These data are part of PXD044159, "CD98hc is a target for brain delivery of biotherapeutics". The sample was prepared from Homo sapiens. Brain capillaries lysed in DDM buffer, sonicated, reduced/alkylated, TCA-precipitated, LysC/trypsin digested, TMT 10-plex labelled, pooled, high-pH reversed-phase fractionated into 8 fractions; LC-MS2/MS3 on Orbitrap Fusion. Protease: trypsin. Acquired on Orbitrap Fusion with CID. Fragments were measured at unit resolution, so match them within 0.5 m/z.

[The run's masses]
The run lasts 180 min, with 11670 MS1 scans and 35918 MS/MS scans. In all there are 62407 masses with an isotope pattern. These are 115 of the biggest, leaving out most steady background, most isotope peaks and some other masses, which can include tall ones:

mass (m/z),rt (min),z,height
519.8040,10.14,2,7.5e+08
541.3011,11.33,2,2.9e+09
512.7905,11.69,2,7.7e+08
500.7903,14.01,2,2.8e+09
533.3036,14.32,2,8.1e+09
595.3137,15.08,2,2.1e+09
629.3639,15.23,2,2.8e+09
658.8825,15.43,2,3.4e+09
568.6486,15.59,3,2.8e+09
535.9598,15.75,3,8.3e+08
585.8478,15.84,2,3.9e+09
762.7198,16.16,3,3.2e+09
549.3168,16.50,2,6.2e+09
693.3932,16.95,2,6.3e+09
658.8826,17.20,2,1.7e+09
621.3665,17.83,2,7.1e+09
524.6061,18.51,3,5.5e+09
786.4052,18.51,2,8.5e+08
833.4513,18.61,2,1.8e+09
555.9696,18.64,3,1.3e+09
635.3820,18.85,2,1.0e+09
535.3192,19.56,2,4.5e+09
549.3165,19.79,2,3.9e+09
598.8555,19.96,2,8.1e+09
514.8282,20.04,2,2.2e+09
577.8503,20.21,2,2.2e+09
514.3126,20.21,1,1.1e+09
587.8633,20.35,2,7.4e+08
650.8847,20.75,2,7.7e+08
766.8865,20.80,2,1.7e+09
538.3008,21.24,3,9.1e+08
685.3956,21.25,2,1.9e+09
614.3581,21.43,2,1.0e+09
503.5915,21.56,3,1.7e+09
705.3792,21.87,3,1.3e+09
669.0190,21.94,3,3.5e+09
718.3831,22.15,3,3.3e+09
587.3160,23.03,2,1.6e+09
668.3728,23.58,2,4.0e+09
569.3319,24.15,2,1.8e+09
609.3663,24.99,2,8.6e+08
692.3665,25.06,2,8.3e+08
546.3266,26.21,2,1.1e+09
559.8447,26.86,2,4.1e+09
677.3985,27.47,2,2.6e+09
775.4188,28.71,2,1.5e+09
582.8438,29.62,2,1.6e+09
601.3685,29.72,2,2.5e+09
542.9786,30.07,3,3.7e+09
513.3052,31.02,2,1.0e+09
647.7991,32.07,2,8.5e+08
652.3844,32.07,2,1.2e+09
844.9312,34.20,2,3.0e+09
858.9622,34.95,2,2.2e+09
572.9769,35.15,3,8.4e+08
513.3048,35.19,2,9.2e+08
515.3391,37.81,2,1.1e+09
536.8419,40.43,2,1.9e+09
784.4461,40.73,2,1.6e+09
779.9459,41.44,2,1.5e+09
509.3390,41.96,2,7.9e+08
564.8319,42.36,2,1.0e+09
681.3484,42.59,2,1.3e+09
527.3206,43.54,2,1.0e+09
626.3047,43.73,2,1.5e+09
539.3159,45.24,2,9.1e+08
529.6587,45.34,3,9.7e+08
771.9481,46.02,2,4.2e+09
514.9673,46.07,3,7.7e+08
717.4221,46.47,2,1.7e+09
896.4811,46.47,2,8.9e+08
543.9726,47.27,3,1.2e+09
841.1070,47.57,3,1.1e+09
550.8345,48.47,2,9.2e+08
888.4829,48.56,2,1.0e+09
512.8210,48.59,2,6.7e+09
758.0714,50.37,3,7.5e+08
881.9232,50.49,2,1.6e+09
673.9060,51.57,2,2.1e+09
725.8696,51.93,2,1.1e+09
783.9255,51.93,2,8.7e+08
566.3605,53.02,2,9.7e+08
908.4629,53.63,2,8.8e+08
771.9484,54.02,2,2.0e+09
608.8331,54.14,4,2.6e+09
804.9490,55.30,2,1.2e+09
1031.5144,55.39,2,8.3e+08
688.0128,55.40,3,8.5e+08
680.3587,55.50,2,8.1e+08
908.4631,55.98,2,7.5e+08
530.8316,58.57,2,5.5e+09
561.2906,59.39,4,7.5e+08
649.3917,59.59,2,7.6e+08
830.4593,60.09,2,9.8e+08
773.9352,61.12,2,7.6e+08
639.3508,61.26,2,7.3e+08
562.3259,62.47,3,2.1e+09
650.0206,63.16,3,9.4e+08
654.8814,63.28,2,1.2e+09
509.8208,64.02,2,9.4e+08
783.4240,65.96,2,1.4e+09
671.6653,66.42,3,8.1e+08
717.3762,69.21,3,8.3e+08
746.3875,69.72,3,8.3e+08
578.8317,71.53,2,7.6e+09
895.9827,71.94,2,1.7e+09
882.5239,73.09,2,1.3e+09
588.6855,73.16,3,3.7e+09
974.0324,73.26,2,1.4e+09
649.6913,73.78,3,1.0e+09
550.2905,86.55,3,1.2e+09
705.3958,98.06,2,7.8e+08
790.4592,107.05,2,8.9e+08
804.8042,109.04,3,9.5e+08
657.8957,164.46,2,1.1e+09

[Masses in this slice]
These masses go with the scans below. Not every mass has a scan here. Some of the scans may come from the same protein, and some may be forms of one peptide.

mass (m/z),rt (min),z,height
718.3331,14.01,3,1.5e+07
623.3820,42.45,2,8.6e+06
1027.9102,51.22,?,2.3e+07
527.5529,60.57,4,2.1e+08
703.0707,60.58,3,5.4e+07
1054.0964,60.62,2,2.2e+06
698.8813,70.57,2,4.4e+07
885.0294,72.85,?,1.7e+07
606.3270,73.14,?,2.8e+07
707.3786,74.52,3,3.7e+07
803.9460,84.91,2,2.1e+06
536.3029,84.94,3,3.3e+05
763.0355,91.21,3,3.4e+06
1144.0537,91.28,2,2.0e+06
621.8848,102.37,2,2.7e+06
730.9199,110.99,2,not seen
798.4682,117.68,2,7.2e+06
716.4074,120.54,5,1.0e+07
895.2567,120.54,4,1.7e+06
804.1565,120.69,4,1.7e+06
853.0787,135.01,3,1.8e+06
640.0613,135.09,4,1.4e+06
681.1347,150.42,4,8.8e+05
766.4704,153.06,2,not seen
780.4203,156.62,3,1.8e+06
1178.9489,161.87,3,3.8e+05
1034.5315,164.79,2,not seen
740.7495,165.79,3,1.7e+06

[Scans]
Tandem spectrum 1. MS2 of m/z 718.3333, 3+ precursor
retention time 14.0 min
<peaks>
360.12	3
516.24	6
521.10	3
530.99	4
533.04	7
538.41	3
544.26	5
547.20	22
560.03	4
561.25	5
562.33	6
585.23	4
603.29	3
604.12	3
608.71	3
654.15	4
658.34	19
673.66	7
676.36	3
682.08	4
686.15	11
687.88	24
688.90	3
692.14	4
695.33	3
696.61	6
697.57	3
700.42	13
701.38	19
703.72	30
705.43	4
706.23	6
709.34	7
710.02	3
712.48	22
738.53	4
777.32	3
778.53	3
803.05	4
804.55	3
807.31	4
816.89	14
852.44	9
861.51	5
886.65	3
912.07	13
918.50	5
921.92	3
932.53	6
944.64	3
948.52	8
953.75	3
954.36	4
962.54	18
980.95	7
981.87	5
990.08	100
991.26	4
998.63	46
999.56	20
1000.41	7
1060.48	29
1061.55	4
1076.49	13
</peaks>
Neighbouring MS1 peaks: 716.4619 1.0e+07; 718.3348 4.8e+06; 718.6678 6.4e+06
Rank 1: (tmt)-TGQC(cam)TC(cam)RPGVTGQAC(cam)DR (prob. 0.99)
Annotated peaks:
y4+	521.10
y6+	706.23
y7+	807.31
y10+	1060.48
y16++	912.07
b3+	516.24
b4+	676.36
b5+	777.32
b7++	547.20
b13++	816.89
b14++	852.44
b15++	932.53
b16++	990.08
b4-H2O+	658.34
b7-NH3+	1076.49
parent-H2O+++	712.48
y10+ iso1	1061.55

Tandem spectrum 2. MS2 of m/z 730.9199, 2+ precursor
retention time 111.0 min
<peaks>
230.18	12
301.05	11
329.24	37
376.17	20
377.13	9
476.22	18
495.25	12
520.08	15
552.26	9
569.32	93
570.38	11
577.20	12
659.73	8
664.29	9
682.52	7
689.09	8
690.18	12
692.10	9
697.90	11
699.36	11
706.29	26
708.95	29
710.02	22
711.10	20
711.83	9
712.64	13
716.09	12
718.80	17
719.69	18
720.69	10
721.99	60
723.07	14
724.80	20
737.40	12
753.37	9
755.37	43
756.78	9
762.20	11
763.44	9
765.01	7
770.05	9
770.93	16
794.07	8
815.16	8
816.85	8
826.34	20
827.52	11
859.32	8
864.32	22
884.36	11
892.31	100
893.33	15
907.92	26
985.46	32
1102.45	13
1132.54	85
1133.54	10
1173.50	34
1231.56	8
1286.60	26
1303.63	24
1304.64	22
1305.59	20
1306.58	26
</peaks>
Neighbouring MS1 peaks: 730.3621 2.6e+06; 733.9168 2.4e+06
Rank 1: (tmt)-VFTEGEPLALR (prob. 0.99)
Annotated peaks:
y5+	569.32
y7+	755.37
y8+	884.36
y9+	985.46
y10+	1132.54
b1+	329.24
b2+	476.22
b3+	577.20
b4+	706.29
b6+	892.31
b8+	1102.45
b9+	1173.50
b10+	1286.60
y5-NH3+	552.26
y7-H2O+	737.40
parent-H2O++	721.99
y5+ iso1	570.38
b6+ iso1	893.33
y10+ iso1	1133.54

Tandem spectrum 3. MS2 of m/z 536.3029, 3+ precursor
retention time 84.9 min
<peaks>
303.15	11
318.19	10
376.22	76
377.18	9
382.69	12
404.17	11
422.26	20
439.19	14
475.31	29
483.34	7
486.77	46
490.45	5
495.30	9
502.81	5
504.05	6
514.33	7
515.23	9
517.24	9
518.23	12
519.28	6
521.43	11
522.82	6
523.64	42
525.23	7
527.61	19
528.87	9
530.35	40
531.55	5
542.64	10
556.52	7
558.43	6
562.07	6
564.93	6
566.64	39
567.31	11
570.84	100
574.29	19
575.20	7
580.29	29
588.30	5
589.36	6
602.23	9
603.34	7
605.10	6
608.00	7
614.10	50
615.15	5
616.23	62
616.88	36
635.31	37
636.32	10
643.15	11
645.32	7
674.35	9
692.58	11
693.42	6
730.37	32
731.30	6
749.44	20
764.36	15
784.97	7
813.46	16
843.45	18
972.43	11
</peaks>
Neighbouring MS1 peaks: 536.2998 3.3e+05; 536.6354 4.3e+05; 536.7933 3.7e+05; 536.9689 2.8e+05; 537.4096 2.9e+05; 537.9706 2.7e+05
Rank 1: (tmt)-DNTGILEC(cam)VK(tmt) (prob. 0.99)
Annotated peaks:
y1+	376.22
y2+	475.31
y3+	635.31
y3++	318.19
y4+	764.36
y4++	382.69
y5++	439.19
b5+	730.37
b6+	843.45
b6++	422.26
b7+	972.43
b7++	486.77
b8++	566.64
b9++	616.23
y7-H2O++	515.23
parent-H2O+++	530.35
y1+ iso1	377.18
y3+ iso1	636.32
b5+ iso1	731.30

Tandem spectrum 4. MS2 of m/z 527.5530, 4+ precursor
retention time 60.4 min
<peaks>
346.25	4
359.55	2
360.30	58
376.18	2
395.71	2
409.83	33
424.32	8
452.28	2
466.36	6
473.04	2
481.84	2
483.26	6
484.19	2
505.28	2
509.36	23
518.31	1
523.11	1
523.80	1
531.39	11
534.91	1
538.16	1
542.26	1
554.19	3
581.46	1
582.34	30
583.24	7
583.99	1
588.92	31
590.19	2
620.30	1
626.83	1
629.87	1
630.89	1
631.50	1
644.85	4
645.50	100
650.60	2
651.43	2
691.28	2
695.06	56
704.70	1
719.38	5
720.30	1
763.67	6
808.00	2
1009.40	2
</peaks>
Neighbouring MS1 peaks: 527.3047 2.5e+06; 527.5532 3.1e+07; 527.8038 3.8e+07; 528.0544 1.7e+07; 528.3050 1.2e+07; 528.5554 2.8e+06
Rank 1: (tmt)-PGVVHVIDVDRGEEK(tmt) (prob. 0.99)
Annotated peaks:
y2+	505.28
y4++	346.25
y5++	424.32
y6++	481.84
y7++	531.39
y8++	588.92
y9++	645.50
y10++	695.06
y11++	763.67
y11+++	509.36
b3+	483.26
b4+	582.34
b5+	719.38
b5++	360.30
b6++	409.83
b7++	466.36
b3+ iso1	484.19
b4+ iso1	583.24
b5+ iso1	720.30

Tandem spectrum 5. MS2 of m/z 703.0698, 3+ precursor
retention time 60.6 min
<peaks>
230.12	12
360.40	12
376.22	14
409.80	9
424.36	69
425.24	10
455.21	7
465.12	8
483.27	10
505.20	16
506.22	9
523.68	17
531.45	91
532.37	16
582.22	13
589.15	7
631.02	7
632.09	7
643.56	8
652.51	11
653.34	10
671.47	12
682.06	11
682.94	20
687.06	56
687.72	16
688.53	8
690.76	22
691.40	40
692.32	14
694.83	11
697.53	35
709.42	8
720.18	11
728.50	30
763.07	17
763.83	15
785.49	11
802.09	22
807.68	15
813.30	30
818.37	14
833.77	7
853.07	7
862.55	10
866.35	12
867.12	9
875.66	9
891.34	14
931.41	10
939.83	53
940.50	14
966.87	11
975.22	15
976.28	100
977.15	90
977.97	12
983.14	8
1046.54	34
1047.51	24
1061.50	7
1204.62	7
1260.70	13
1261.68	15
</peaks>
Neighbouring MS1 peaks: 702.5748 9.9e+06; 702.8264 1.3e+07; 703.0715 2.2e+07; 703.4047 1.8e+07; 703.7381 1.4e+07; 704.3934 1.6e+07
The same neutral mass as scan 4, in a different charge state and at about the same time. The peaks in common include that scan's b4+, b5++, b6++, y2+, y5++, y7++, y8++ and y10++.
Rank 1: (tmt)-PGVVHVIDVDRGEEK(tmt) (prob. 0.99)
Annotated peaks:
y1+	376.22
y2+	505.20
y4+	691.40
y5++	424.36
y7+	1061.50
y7++	531.45
y8++	589.15
y10++	694.83
y12++	813.30
y13++	862.55
y14++	891.34
b3+	483.27
b4+	582.22
b5++	360.40
b6+	818.37
b6++	409.80
b7+	931.41
b8+	1046.54
b8++	523.68
b10+	1260.70
b10++	631.02
b13++	802.09
b14++	866.35
b3-H2O+	465.12
b12-H2O++	728.50
a3+	455.21
y4+ iso1	692.32
b8+ iso1	1047.51

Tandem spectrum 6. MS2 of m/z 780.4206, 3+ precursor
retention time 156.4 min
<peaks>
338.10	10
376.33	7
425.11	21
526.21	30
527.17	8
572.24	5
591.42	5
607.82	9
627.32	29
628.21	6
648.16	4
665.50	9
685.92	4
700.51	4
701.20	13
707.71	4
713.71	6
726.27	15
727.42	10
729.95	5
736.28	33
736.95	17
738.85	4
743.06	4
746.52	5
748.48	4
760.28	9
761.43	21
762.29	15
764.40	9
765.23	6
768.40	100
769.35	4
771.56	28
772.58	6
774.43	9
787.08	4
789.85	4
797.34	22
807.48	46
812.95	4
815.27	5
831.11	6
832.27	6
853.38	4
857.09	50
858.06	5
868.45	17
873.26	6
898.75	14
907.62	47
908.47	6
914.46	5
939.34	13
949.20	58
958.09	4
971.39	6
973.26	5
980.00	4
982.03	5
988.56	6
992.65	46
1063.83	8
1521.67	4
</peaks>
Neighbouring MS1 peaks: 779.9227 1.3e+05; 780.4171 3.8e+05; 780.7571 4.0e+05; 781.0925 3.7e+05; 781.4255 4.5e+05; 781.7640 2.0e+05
Rank 1: (tmt)-GVYVLPIGDADAAAAVTTSYR (prob. 0.99)
Annotated peaks:
y2+	338.10
y3+	425.11
y4+	526.21
y5+	627.32
y6+	726.27
y7+	797.34
y8+	868.45
y9+	939.34
y16++	789.85
b5+	761.43
b10++	607.82
b11++	665.50
b12++	701.20
b13++	736.28
b15++	807.48
b16++	857.09
b17++	907.62
b18++	958.09
b18-H2O++	949.20
b19-H2O++	992.65
parent-H2O+++	774.43
y4+ iso1	527.17
y5+ iso1	628.21

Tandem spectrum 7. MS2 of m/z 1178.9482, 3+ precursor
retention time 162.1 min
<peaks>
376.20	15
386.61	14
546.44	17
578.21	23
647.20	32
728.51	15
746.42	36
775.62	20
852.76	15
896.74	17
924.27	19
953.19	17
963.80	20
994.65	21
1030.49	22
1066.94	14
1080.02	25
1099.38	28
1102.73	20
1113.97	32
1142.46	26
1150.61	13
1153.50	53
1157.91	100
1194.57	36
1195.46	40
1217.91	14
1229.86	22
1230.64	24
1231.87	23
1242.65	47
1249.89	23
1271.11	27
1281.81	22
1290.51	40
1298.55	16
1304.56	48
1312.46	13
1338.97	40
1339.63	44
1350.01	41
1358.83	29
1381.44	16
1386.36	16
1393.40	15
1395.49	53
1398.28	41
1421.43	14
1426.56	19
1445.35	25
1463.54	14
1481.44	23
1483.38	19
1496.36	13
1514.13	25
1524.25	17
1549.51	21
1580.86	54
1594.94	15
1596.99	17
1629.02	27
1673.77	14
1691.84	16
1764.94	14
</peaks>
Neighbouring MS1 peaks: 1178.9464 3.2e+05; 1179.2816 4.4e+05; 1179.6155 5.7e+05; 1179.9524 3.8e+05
Rank 1: (tmt)-QFAPIHAEAPEFM(ox)EM(ox)SVEQEILVTGIK(tmt) (prob. 0.90)
Annotated peaks:
y1+	376.20
y3+	546.44
y4+	647.20
y5+	746.42
y9+	1229.86
y10+	1358.83
y13+	1691.84
y20++	1271.11
b7+	994.65
b9+	1194.57
b18++	1153.50
b19++	1217.91
b21++	1338.97
b22++	1395.49
y5-H2O+	728.51
b16-H2O++	1030.49
b17-H2O++	1080.02
b22-H2O++	1386.36

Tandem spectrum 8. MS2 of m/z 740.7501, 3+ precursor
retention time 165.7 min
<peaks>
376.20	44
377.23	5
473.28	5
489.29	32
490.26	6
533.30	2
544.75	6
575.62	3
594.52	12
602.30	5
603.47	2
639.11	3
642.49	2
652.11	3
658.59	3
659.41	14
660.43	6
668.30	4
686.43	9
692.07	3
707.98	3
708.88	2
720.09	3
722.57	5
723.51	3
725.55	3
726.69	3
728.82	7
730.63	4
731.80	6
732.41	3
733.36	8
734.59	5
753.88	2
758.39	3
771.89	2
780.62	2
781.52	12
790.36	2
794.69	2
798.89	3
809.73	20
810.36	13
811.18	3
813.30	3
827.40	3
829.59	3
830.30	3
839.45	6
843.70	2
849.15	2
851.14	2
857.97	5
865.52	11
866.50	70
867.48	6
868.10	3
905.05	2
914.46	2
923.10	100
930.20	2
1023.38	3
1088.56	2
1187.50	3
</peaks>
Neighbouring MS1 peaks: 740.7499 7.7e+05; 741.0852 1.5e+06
Rank 1: (tmt)-LLNYPEEVDC(cam)VGLIK(tmt) (prob. 0.99)
Annotated peaks:
y1+	376.20
y2+	489.29
y3+	602.30
y4+	659.41
y5+	758.39
b4+	733.36
b7+	1088.56
b7++	544.75
b8+	1187.50
b8++	594.52
b10++	731.80
b11++	781.52
b12++	809.73
b13++	866.50
b14++	923.10
y1+ iso1	377.23
y2+ iso1	490.26
y3+ iso1	603.47
y4+ iso1	660.43

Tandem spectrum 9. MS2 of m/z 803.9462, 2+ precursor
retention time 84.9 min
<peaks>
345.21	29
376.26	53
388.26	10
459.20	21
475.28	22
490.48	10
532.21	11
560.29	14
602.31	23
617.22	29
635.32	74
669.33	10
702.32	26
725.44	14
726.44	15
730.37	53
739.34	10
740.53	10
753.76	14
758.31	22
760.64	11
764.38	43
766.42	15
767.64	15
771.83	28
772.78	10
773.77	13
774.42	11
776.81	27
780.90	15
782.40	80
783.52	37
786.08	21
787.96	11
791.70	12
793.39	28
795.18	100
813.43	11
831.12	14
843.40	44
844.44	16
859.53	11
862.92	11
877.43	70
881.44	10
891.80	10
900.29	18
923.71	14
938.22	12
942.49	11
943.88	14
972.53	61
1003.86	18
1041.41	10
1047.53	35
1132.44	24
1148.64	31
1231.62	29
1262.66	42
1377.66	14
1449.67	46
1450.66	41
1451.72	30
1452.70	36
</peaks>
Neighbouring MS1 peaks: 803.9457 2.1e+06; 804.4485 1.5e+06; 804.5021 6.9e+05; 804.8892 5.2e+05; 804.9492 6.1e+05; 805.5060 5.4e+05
Same neutral mass as scan 3, at another charge and at about the same time. Shared peaks include scan 3's b5+, b6+, b7+, y1+, y2+, y3+ and y4+.
Rank 1: (tmt)-DNTGILEC(cam)VK(tmt) (prob. 0.99)
Annotated peaks:
y1+	376.26
y2+	475.28
y3+	635.32
y4+	764.38
y5+	877.43
y7+	1047.53
y8+	1148.64
y9+	1262.66
b1+	345.21
b2+	459.20
b3+	560.29
b4+	617.22
b5+	730.37
b6+	843.40
b7+	972.53
b8+	1132.44
b9+	1231.62
a3+	532.21
a5+	702.32
parent-H2O++	795.18
b6+ iso1	844.44

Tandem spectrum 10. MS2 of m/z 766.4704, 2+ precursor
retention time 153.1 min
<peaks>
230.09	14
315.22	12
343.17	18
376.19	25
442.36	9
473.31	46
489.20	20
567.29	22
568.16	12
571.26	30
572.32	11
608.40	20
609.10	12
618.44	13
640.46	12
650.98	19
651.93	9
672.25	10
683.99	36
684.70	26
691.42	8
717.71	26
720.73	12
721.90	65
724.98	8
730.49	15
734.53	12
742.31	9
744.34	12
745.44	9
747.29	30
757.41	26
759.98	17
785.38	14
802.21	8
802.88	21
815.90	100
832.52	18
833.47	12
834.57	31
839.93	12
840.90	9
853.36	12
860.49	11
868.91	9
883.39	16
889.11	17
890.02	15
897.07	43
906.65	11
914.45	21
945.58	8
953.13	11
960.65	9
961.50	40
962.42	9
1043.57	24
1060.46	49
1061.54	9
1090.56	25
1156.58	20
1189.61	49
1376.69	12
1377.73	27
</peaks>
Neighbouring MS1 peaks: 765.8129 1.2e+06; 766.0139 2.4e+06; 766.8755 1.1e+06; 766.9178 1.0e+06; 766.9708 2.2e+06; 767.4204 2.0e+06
Rank 1: (tmt)-IVETIEELK(tmt) (prob. 0.99)
Annotated peaks:
y1+	376.19
y2+	489.20
y3+	618.44
y4+	747.29
y5+	860.49
y6+	961.50
y7+	1090.56
y8+	1189.61
b1+	343.17
b2+	442.36
b3+	571.26
b4+	672.25
b5+	785.38
b6+	914.45
b7+	1043.57
b8+	1156.58
a1+	315.22
b3+ iso1	572.32
y6+ iso1	962.42

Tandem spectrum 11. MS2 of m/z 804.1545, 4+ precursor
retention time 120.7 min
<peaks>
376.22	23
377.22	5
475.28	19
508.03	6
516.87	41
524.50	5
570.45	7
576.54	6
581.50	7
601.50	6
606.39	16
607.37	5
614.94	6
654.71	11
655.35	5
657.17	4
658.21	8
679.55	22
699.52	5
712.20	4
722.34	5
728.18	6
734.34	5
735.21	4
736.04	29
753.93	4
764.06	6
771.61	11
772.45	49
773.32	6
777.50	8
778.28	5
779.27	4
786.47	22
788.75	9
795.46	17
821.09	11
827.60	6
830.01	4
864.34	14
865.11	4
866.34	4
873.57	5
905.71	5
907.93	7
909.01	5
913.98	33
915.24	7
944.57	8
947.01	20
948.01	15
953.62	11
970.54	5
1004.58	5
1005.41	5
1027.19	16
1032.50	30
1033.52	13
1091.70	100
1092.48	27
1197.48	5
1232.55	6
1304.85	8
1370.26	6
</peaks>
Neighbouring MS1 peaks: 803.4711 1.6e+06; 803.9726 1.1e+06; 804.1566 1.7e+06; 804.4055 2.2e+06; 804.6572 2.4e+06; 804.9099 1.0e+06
Rank 1: (tmt)-AYHEQLSVAEITSSC(cam)FEPNSQMVK(tmt) (prob. 0.99)
Annotated peaks:
y1+	376.22
y2+	475.28
y3+	606.39
y4+	734.34
y7+	1032.50
y7++	516.87
y9++	654.71
b9++	614.94
b10++	679.55
b11++	736.04
b12++	786.47
b13++	830.01
b14++	873.57
b15++	953.62
b16++	1027.19
b17++	1091.70
b22++	1370.26
b13-H2O++	821.09
b15-H2O++	944.57
b14-H2O++ or y13-NH3++	864.34
y1+ iso1	377.22
y3+ iso1	607.37
y7+ iso1	1033.52

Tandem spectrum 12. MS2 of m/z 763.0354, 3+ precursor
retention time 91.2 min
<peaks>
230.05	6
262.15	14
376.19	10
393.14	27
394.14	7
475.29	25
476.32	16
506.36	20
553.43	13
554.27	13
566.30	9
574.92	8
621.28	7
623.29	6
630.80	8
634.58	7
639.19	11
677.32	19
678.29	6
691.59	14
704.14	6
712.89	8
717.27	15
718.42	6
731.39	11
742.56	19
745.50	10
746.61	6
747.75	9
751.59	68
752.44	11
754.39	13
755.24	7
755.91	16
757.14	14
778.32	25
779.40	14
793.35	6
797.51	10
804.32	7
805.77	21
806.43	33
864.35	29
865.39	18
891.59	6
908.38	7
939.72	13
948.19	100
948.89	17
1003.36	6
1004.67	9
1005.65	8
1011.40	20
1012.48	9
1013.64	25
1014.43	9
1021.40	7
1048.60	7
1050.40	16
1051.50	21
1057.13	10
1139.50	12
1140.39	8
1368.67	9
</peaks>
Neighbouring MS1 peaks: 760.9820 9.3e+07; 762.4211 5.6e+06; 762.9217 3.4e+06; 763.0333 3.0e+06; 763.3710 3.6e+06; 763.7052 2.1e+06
Rank 1: (tmt)-QETEFFQQNQTGNIMSR (prob. 0.99)
Annotated peaks:
y2+	262.15
y3+	393.14
y6+	677.32
y7+	778.32
y10++	574.92
y11++	639.19
b4+	717.27
b5+	864.35
b6+	1011.40
b7+	1139.50
b9++	691.59
b11++	805.77
b13++	891.59
b14++	948.19
b15++	1013.64
b16++	1057.13
y3-NH3+	376.19
y9-NH3+	1003.36
y4+ or b6++	506.36
y3+ iso1	394.14
y6+ iso1	678.29
b4+ iso1	718.42
y7+ iso1	779.40
b5+ iso1	865.39
b6+ iso1	1012.48
b7+ iso1	1140.39

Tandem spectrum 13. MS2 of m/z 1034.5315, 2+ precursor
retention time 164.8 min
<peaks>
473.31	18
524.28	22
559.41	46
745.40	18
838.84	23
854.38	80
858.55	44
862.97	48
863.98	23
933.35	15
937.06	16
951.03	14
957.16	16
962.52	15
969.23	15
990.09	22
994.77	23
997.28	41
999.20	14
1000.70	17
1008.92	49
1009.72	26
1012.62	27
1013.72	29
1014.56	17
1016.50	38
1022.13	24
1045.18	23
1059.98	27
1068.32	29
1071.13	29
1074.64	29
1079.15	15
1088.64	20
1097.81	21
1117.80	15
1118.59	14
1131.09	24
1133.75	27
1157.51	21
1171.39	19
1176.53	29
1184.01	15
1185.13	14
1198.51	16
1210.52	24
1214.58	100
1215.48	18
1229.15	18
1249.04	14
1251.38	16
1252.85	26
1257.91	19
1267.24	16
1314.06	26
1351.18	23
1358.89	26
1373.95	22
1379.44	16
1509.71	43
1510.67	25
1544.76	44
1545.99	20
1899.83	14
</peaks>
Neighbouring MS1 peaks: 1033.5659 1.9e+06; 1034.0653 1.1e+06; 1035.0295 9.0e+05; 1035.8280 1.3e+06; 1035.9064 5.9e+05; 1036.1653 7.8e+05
Rank 1: (tmt)-LTDWILQDGSADTFTR (prob. 0.99)
Annotated peaks:
y4+	524.28
y8+	854.38
y11+	1210.52
y13+	1509.71
b3+	559.41
b4+	745.40
b5+	858.55
b8+	1214.58
b12+	1544.76
b8+ iso1	1215.48
y13+ iso1	1510.67

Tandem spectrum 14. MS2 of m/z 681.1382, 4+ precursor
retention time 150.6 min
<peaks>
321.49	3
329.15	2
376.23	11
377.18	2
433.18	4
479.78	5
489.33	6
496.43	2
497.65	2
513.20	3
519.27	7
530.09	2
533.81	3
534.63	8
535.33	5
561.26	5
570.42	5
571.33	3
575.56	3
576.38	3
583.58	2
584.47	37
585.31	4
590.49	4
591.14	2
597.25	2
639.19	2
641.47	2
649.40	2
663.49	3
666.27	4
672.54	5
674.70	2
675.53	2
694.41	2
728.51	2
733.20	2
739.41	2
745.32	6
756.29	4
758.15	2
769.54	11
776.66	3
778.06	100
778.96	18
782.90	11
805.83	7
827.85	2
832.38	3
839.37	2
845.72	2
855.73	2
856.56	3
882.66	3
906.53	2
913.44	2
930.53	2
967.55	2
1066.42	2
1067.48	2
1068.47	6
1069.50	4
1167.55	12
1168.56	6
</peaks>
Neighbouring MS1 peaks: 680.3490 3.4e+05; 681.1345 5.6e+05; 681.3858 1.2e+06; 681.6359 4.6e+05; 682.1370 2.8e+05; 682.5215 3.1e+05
Rank 1: (tmt)-VLNGPEGDGVPEAVVTLNNQIK(tmt) (prob. 0.99)
Annotated peaks:
y1+	376.23
y2+	489.33
y12++	778.06
b9+	1068.47
b9++	534.63
b10+	1167.55
b10++	584.47
b14++	782.90
b16++	882.66
y1+ iso1	377.18
b9+ iso1	1069.50
b10+ iso1	1168.56

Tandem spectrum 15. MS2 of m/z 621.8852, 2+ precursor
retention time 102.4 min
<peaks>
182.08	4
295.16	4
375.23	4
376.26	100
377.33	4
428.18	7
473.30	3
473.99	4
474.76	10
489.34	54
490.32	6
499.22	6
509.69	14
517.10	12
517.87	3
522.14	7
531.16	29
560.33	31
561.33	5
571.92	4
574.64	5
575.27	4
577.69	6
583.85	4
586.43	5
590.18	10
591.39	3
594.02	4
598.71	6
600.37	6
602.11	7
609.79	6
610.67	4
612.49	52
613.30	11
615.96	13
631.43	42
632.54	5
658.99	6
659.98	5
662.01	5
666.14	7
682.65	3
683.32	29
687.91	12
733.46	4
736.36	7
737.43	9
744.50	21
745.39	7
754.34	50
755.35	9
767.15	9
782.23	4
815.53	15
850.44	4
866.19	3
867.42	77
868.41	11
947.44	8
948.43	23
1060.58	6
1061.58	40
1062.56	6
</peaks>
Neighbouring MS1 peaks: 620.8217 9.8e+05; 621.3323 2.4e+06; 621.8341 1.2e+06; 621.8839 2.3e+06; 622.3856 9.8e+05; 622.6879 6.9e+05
Rank 1: DVNVAIAAIK(tmt) (prob. 0.99)
Annotated peaks:
y1+	376.26
y2+	489.34
y3+	560.33
y4+	631.43
y5+	744.50
y6+	815.53
b4+	428.18
b5+	499.22
b7+	683.32
b8+	754.34
b9+	867.42
b8-H2O+	736.36
b8-NH3+	737.43
b9-NH3+	850.44
y1+ iso1	377.33
y2+ iso1	490.32
y3+ iso1	561.33
y4+ iso1	632.54
y5+ iso1	745.39
b8+ iso1	755.35
b9+ iso1	868.41

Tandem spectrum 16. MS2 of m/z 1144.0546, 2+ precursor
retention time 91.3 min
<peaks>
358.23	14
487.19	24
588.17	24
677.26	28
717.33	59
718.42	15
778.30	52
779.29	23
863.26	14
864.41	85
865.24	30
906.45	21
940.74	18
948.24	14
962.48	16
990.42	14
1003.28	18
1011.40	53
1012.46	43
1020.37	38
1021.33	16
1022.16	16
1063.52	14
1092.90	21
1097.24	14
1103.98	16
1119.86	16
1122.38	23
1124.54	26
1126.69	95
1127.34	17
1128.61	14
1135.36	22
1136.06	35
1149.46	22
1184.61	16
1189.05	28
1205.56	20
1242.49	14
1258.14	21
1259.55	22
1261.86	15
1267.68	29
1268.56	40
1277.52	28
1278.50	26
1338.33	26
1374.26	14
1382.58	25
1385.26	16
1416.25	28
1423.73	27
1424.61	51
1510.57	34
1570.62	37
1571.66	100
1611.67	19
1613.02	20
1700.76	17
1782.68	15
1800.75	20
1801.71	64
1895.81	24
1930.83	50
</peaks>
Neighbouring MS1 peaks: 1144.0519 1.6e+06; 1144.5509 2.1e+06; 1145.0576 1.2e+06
Same neutral mass as scan 12, in a different charge state and at about the same time. The peaks in common include scan 12's b4+, b5+, b6+, y6+ and y7+.
Rank 1: (tmt)-QETEFFQQNQTGNIMSR (prob. 0.99)
Annotated peaks:
y6+	677.26
y7+	778.30
y8+	906.45
y9+	1020.37
y12+	1423.73
y13+	1570.62
y15+	1800.75
b1+	358.23
b2+	487.19
b3+	588.17
b4+	717.33
b5+	864.41
b6+	1011.40
b8+	1267.68
y11-NH3+	1259.55
y15-H2O+	1782.68
b7-NH3+	1122.38
b4+ iso1	718.42
y7+ iso1	779.29
b5+ iso1	865.24
b6+ iso1	1012.46
y9+ iso1	1021.33

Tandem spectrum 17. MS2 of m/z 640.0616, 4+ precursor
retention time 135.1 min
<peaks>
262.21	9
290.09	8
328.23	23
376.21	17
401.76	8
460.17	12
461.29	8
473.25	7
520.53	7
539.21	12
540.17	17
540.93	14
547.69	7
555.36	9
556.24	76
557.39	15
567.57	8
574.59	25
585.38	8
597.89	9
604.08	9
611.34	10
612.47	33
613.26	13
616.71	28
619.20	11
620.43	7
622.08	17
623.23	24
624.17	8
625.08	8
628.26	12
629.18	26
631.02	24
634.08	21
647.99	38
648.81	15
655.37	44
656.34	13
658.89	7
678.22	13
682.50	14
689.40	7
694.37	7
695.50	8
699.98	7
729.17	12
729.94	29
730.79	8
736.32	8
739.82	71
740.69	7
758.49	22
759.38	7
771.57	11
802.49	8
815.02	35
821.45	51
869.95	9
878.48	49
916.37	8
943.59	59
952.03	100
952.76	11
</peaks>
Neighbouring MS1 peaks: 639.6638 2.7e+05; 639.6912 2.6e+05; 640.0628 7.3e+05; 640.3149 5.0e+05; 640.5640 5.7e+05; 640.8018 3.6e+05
Rank 1: (tmt)-VNIVFNYDMPEDSDTYLHR (prob. 0.90)
Annotated peaks:
y5+	689.40
y10++	616.71
y11++	682.50
y12++	739.82
y13++	821.45
y14++	878.48
y15++	952.03
b3+	556.24
b4+	655.37
b5+	802.49
b6+	916.37
b3+ iso1	557.39
b4+ iso1	656.34

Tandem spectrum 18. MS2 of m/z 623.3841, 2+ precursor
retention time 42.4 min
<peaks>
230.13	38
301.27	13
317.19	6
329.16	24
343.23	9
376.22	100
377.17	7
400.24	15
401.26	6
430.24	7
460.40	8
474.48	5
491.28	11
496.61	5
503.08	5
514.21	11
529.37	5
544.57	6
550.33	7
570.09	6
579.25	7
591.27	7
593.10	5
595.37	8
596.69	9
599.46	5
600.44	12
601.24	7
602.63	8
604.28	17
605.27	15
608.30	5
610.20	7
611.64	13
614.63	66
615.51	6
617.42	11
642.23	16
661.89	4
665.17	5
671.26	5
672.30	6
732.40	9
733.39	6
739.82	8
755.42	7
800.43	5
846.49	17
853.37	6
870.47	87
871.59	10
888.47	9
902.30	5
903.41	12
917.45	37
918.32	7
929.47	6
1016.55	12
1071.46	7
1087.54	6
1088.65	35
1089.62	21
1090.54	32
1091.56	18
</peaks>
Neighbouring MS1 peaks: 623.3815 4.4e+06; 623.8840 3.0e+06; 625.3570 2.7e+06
Rank 1: (tmt)-VANQLDK(tmt) (prob. 0.99)
Annotated peaks:
y1+	376.22
y2+	491.28
y3+	604.28
y4+	732.40
y5+	846.49
y6+	917.45
b1+	329.16
b2+	400.24
b3+	514.21
b4+	642.23
b5+	755.42
b6+	870.47
b6-NH3+	853.37
a1+	301.27
parent-H2O++	614.63
y1+ iso1	377.17
b6+ iso1	871.59
y6+ iso1	918.32

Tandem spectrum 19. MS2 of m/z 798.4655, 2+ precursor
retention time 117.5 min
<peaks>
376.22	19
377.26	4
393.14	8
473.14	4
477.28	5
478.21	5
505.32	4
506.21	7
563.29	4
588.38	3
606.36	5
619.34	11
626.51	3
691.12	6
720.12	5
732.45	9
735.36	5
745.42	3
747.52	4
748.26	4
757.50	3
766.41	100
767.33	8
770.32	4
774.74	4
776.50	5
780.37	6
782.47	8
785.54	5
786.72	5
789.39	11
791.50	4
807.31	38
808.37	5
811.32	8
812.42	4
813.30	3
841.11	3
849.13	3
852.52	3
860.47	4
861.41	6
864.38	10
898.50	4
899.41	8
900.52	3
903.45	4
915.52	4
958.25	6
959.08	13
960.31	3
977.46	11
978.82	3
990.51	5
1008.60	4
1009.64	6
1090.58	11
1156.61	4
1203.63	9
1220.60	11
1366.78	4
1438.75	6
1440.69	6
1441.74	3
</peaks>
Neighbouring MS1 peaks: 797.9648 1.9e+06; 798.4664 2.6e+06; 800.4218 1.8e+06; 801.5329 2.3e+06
Rank 1: (tmt)-YLLLEETEK(tmt) (prob. 0.99)
Annotated peaks:
y1+	376.22
y2+	505.32
y3+	606.36
y4+	735.36
y5+	864.38
y6+	977.46
y7+	1090.58
y8+	1203.63
b1+	393.14
b2+	506.21
b3+	619.34
b4+	732.45
b5+	861.41
b6+	990.51
b8+	1220.60
y3-H2O+	588.38
a2+	478.21
parent-H2O++	789.39
y1+ iso1	377.26

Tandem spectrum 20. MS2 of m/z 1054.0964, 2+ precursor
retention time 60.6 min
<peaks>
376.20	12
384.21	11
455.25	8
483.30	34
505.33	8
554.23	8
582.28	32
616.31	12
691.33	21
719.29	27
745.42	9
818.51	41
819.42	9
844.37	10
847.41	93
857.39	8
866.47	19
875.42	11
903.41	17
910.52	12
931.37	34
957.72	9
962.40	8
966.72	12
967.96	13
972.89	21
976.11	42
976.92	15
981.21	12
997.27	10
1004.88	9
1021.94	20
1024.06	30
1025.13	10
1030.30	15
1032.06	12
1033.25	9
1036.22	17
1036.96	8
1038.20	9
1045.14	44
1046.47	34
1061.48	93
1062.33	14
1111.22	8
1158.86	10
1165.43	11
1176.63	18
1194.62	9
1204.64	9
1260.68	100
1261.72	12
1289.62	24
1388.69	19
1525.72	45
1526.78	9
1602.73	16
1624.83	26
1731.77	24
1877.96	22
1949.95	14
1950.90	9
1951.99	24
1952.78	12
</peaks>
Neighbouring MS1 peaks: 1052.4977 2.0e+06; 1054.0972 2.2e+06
Same neutral mass as scan 4, at another charge and at about the same time. The peaks in common include scan 4's b3+, b4+, b5+ and y2+.
Rank 1: (tmt)-PGVVHVIDVDRGEEK(tmt) (prob. 0.99)
Annotated peaks:
y1+	376.20
y2+	505.33
y4+	691.33
y5+	847.41
y6+	962.40
y7+	1061.48
y8+	1176.63
y9+	1289.62
y10+	1388.69
y11+	1525.72
y12+	1624.83
b2+	384.21
b3+	483.30
b4+	582.28
b5+	719.29
b6+	818.51
b7+	931.37
b8+	1046.47
b10+	1260.68
b13+	1602.73
b14+	1731.77
b14++	866.47
y3-H2O+	616.31
a3+	455.25
a4+	554.23
parent-H2O++	1045.14
b6+ iso1	819.42
y7+ iso1	1062.33
b10+ iso1	1261.72
y11+ iso1	1526.78

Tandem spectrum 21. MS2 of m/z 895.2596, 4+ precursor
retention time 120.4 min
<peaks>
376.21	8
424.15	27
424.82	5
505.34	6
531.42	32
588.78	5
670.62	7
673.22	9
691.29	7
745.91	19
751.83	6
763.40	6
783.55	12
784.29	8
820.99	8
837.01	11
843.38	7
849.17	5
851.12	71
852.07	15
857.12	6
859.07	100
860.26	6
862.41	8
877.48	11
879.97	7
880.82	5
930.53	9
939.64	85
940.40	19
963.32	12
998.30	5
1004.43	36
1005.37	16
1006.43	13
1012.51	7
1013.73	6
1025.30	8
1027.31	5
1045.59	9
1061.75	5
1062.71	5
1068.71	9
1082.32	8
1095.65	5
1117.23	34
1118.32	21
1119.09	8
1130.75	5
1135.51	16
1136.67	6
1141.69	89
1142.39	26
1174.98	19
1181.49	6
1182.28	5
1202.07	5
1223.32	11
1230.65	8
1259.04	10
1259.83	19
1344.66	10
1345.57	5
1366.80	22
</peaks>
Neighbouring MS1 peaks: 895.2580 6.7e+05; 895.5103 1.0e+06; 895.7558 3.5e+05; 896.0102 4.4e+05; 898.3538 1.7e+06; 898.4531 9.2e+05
Compared with scan 5, the neutral mass is about 1470.82 Da heavier. Shared peaks include scan 5's y1+, y2+, y4+, y5++, y7+, y7++ and y13++. Moved by the same mass, divided by the ion's charge: scan 5's b5++ to 1095.65 (b16++ here), b8++ to 1259.04 (b19++ here).
Rank 1: (tmt)-SQVETDDLILK(tmt)PGVVHVIDVDRGEEK(tmt) (prob. 0.99)
Annotated peaks:
y1+	376.21
y2+	505.34
y4+	691.29
y5++	424.15
y7+	1061.75
y7++	531.42
y11++	763.40
y13++	862.41
y15++	939.64
y16+++	745.91
y17++	1174.98
y17+++	783.55
y19+++	859.07
y24+++	1045.59
b4+	673.22
b7+	1004.43
b9+	1230.65
b11++	851.12
b15++	1027.31
b16++	1095.65
b19++	1259.04
b24+++	1025.30
y15-H2O++	930.53
b22+++ or y22-H2O+++	963.32
b7+ iso1	1005.37

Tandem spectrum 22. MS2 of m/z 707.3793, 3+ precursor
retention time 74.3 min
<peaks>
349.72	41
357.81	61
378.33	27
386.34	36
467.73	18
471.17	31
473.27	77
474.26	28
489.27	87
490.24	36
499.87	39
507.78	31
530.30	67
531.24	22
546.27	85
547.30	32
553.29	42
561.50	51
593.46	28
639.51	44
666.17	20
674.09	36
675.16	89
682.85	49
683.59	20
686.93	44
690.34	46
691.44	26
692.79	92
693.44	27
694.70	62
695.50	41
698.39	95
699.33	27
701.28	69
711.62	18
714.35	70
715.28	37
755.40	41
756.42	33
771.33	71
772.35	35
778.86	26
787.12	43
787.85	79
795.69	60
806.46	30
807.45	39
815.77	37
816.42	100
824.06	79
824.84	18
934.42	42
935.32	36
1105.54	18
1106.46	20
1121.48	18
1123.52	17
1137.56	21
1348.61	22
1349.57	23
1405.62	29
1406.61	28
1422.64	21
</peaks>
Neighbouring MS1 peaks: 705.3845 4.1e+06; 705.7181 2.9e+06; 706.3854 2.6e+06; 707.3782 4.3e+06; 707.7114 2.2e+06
Rank 1: unassigned

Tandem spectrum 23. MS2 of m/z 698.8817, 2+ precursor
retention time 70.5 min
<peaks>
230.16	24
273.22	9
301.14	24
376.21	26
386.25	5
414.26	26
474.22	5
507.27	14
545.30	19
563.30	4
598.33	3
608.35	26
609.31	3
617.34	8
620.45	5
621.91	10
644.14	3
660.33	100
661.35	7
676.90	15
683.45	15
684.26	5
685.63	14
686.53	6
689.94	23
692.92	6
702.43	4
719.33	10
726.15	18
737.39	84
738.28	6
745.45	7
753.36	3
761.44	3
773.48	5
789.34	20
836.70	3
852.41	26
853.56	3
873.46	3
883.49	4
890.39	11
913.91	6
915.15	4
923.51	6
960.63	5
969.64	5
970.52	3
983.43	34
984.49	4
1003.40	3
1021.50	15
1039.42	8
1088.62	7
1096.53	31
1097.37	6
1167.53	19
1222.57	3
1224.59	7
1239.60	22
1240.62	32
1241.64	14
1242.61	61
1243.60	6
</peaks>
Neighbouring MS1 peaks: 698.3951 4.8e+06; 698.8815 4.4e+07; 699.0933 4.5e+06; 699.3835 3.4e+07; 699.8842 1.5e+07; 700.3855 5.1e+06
Rank 1: (tmt)-ALMDETMK(tmt) (prob. 0.99)
Annotated peaks:
y1+	376.21
y2+	507.27
y3+	608.35
y4+	737.39
y5+	852.41
y6+	983.43
y7+	1096.53
b1+	301.14
b2+	414.26
b3+	545.30
b4+	660.33
b5+	789.34
b6+	890.39
b7+	1021.50
y4-H2O+	719.33
b7-H2O+	1003.40
a1+	273.22
a2+	386.25
a5+	761.44
parent-H2O++	689.94
y3+ iso1	609.31
b4+ iso1	661.35
y4+ iso1	738.28
y5+ iso1	853.56
y6+ iso1	984.49
y7+ iso1	1097.37

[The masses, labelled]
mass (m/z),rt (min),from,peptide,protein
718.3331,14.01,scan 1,(tmt)-TGQC(cam)TC(cam)RPGVTGQAC(cam)DR,LAMC3
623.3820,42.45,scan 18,(tmt)-VANQLDK(tmt),MTSS1
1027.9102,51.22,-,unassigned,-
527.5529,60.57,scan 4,(tmt)-PGVVHVIDVDRGEEK(tmt),AQP4
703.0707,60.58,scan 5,(tmt)-PGVVHVIDVDRGEEK(tmt),AQP4
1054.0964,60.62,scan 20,(tmt)-PGVVHVIDVDRGEEK(tmt),AQP4
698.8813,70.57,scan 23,(tmt)-ALMDETMK(tmt),APOE
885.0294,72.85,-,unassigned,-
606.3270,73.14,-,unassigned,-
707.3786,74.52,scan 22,unassigned,-
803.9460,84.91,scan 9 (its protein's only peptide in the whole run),(tmt)-DNTGILEC(cam)VK(tmt),SLC25A46 (rests on one peptide)
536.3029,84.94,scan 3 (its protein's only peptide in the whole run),(tmt)-DNTGILEC(cam)VK(tmt),SLC25A46 (rests on one peptide)
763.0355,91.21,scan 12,(tmt)-QETEFFQQNQTGNIMSR,TAP1
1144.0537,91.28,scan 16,(tmt)-QETEFFQQNQTGNIMSR,TAP1
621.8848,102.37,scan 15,DVNVAIAAIK(tmt),TUBA8
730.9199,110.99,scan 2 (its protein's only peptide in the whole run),(tmt)-VFTEGEPLALR,FCGR1A (rests on one peptide)
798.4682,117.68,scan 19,(tmt)-YLLLEETEK(tmt),MTSS1 (or a close relative)
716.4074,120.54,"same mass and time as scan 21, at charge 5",(tmt)-SQVETDDLILK(tmt)PGVVHVIDVDRGEEK(tmt),AQP4
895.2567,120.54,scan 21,(tmt)-SQVETDDLILK(tmt)PGVVHVIDVDRGEEK(tmt),AQP4
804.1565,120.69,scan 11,(tmt)-AYHEQLSVAEITSSC(cam)FEPNSQMVK(tmt),TUBA8
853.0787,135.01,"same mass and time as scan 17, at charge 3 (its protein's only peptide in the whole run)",(tmt)-VNIVFNYDMPEDSDTYLHR,DDX39A (rests on one peptide)
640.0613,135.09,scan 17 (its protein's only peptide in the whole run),(tmt)-VNIVFNYDMPEDSDTYLHR,DDX39A (rests on one peptide)
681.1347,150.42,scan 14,(tmt)-VLNGPEGDGVPEAVVTLNNQIK(tmt),NOMO1 (or a close relative)
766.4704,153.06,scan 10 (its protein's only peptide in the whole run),(tmt)-IVETIEELK(tmt),ZMYM3 (rests on one peptide)
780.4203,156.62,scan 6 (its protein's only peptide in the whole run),(tmt)-GVYVLPIGDADAAAAVTTSYR,MAP6D1 (rests on one peptide)
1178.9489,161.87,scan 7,(tmt)-QFAPIHAEAPEFM(ox)EM(ox)SVEQEILVTGIK(tmt),ATP5F1B
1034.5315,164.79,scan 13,(tmt)-LTDWILQDGSADTFTR,TAP1
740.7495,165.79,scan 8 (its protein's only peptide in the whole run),(tmt)-LLNYPEEVDC(cam)VGLIK(tmt),CEP44 (rests on one peptide)

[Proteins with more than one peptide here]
- Scans 4, 5, 20 and 21: 2 peptides of Aquaporin-4 (AQP4, P55087). These scans cover residues 285-310 of its 323 residues.
- Scans 11 and 15: 2 peptides of Tubulin alpha-8 chain (TUBA8, Q9NY65). These scans cover residues 281-304 and 327-336 of its 449 residues.
- Scans 12, 13 and 16: 2 peptides of Antigen peptide transporter 1 (TAP1, Q03518). These scans cover residues 211-226 and 271-287 of its 748 residues.
- Scans 18 and 19: 2 peptides of Protein MTSS 1 (MTSS1, O43312). These scans cover residues 118-124 and 173-181 of its 755 residues. 1 of the peptides could also come from a close relative.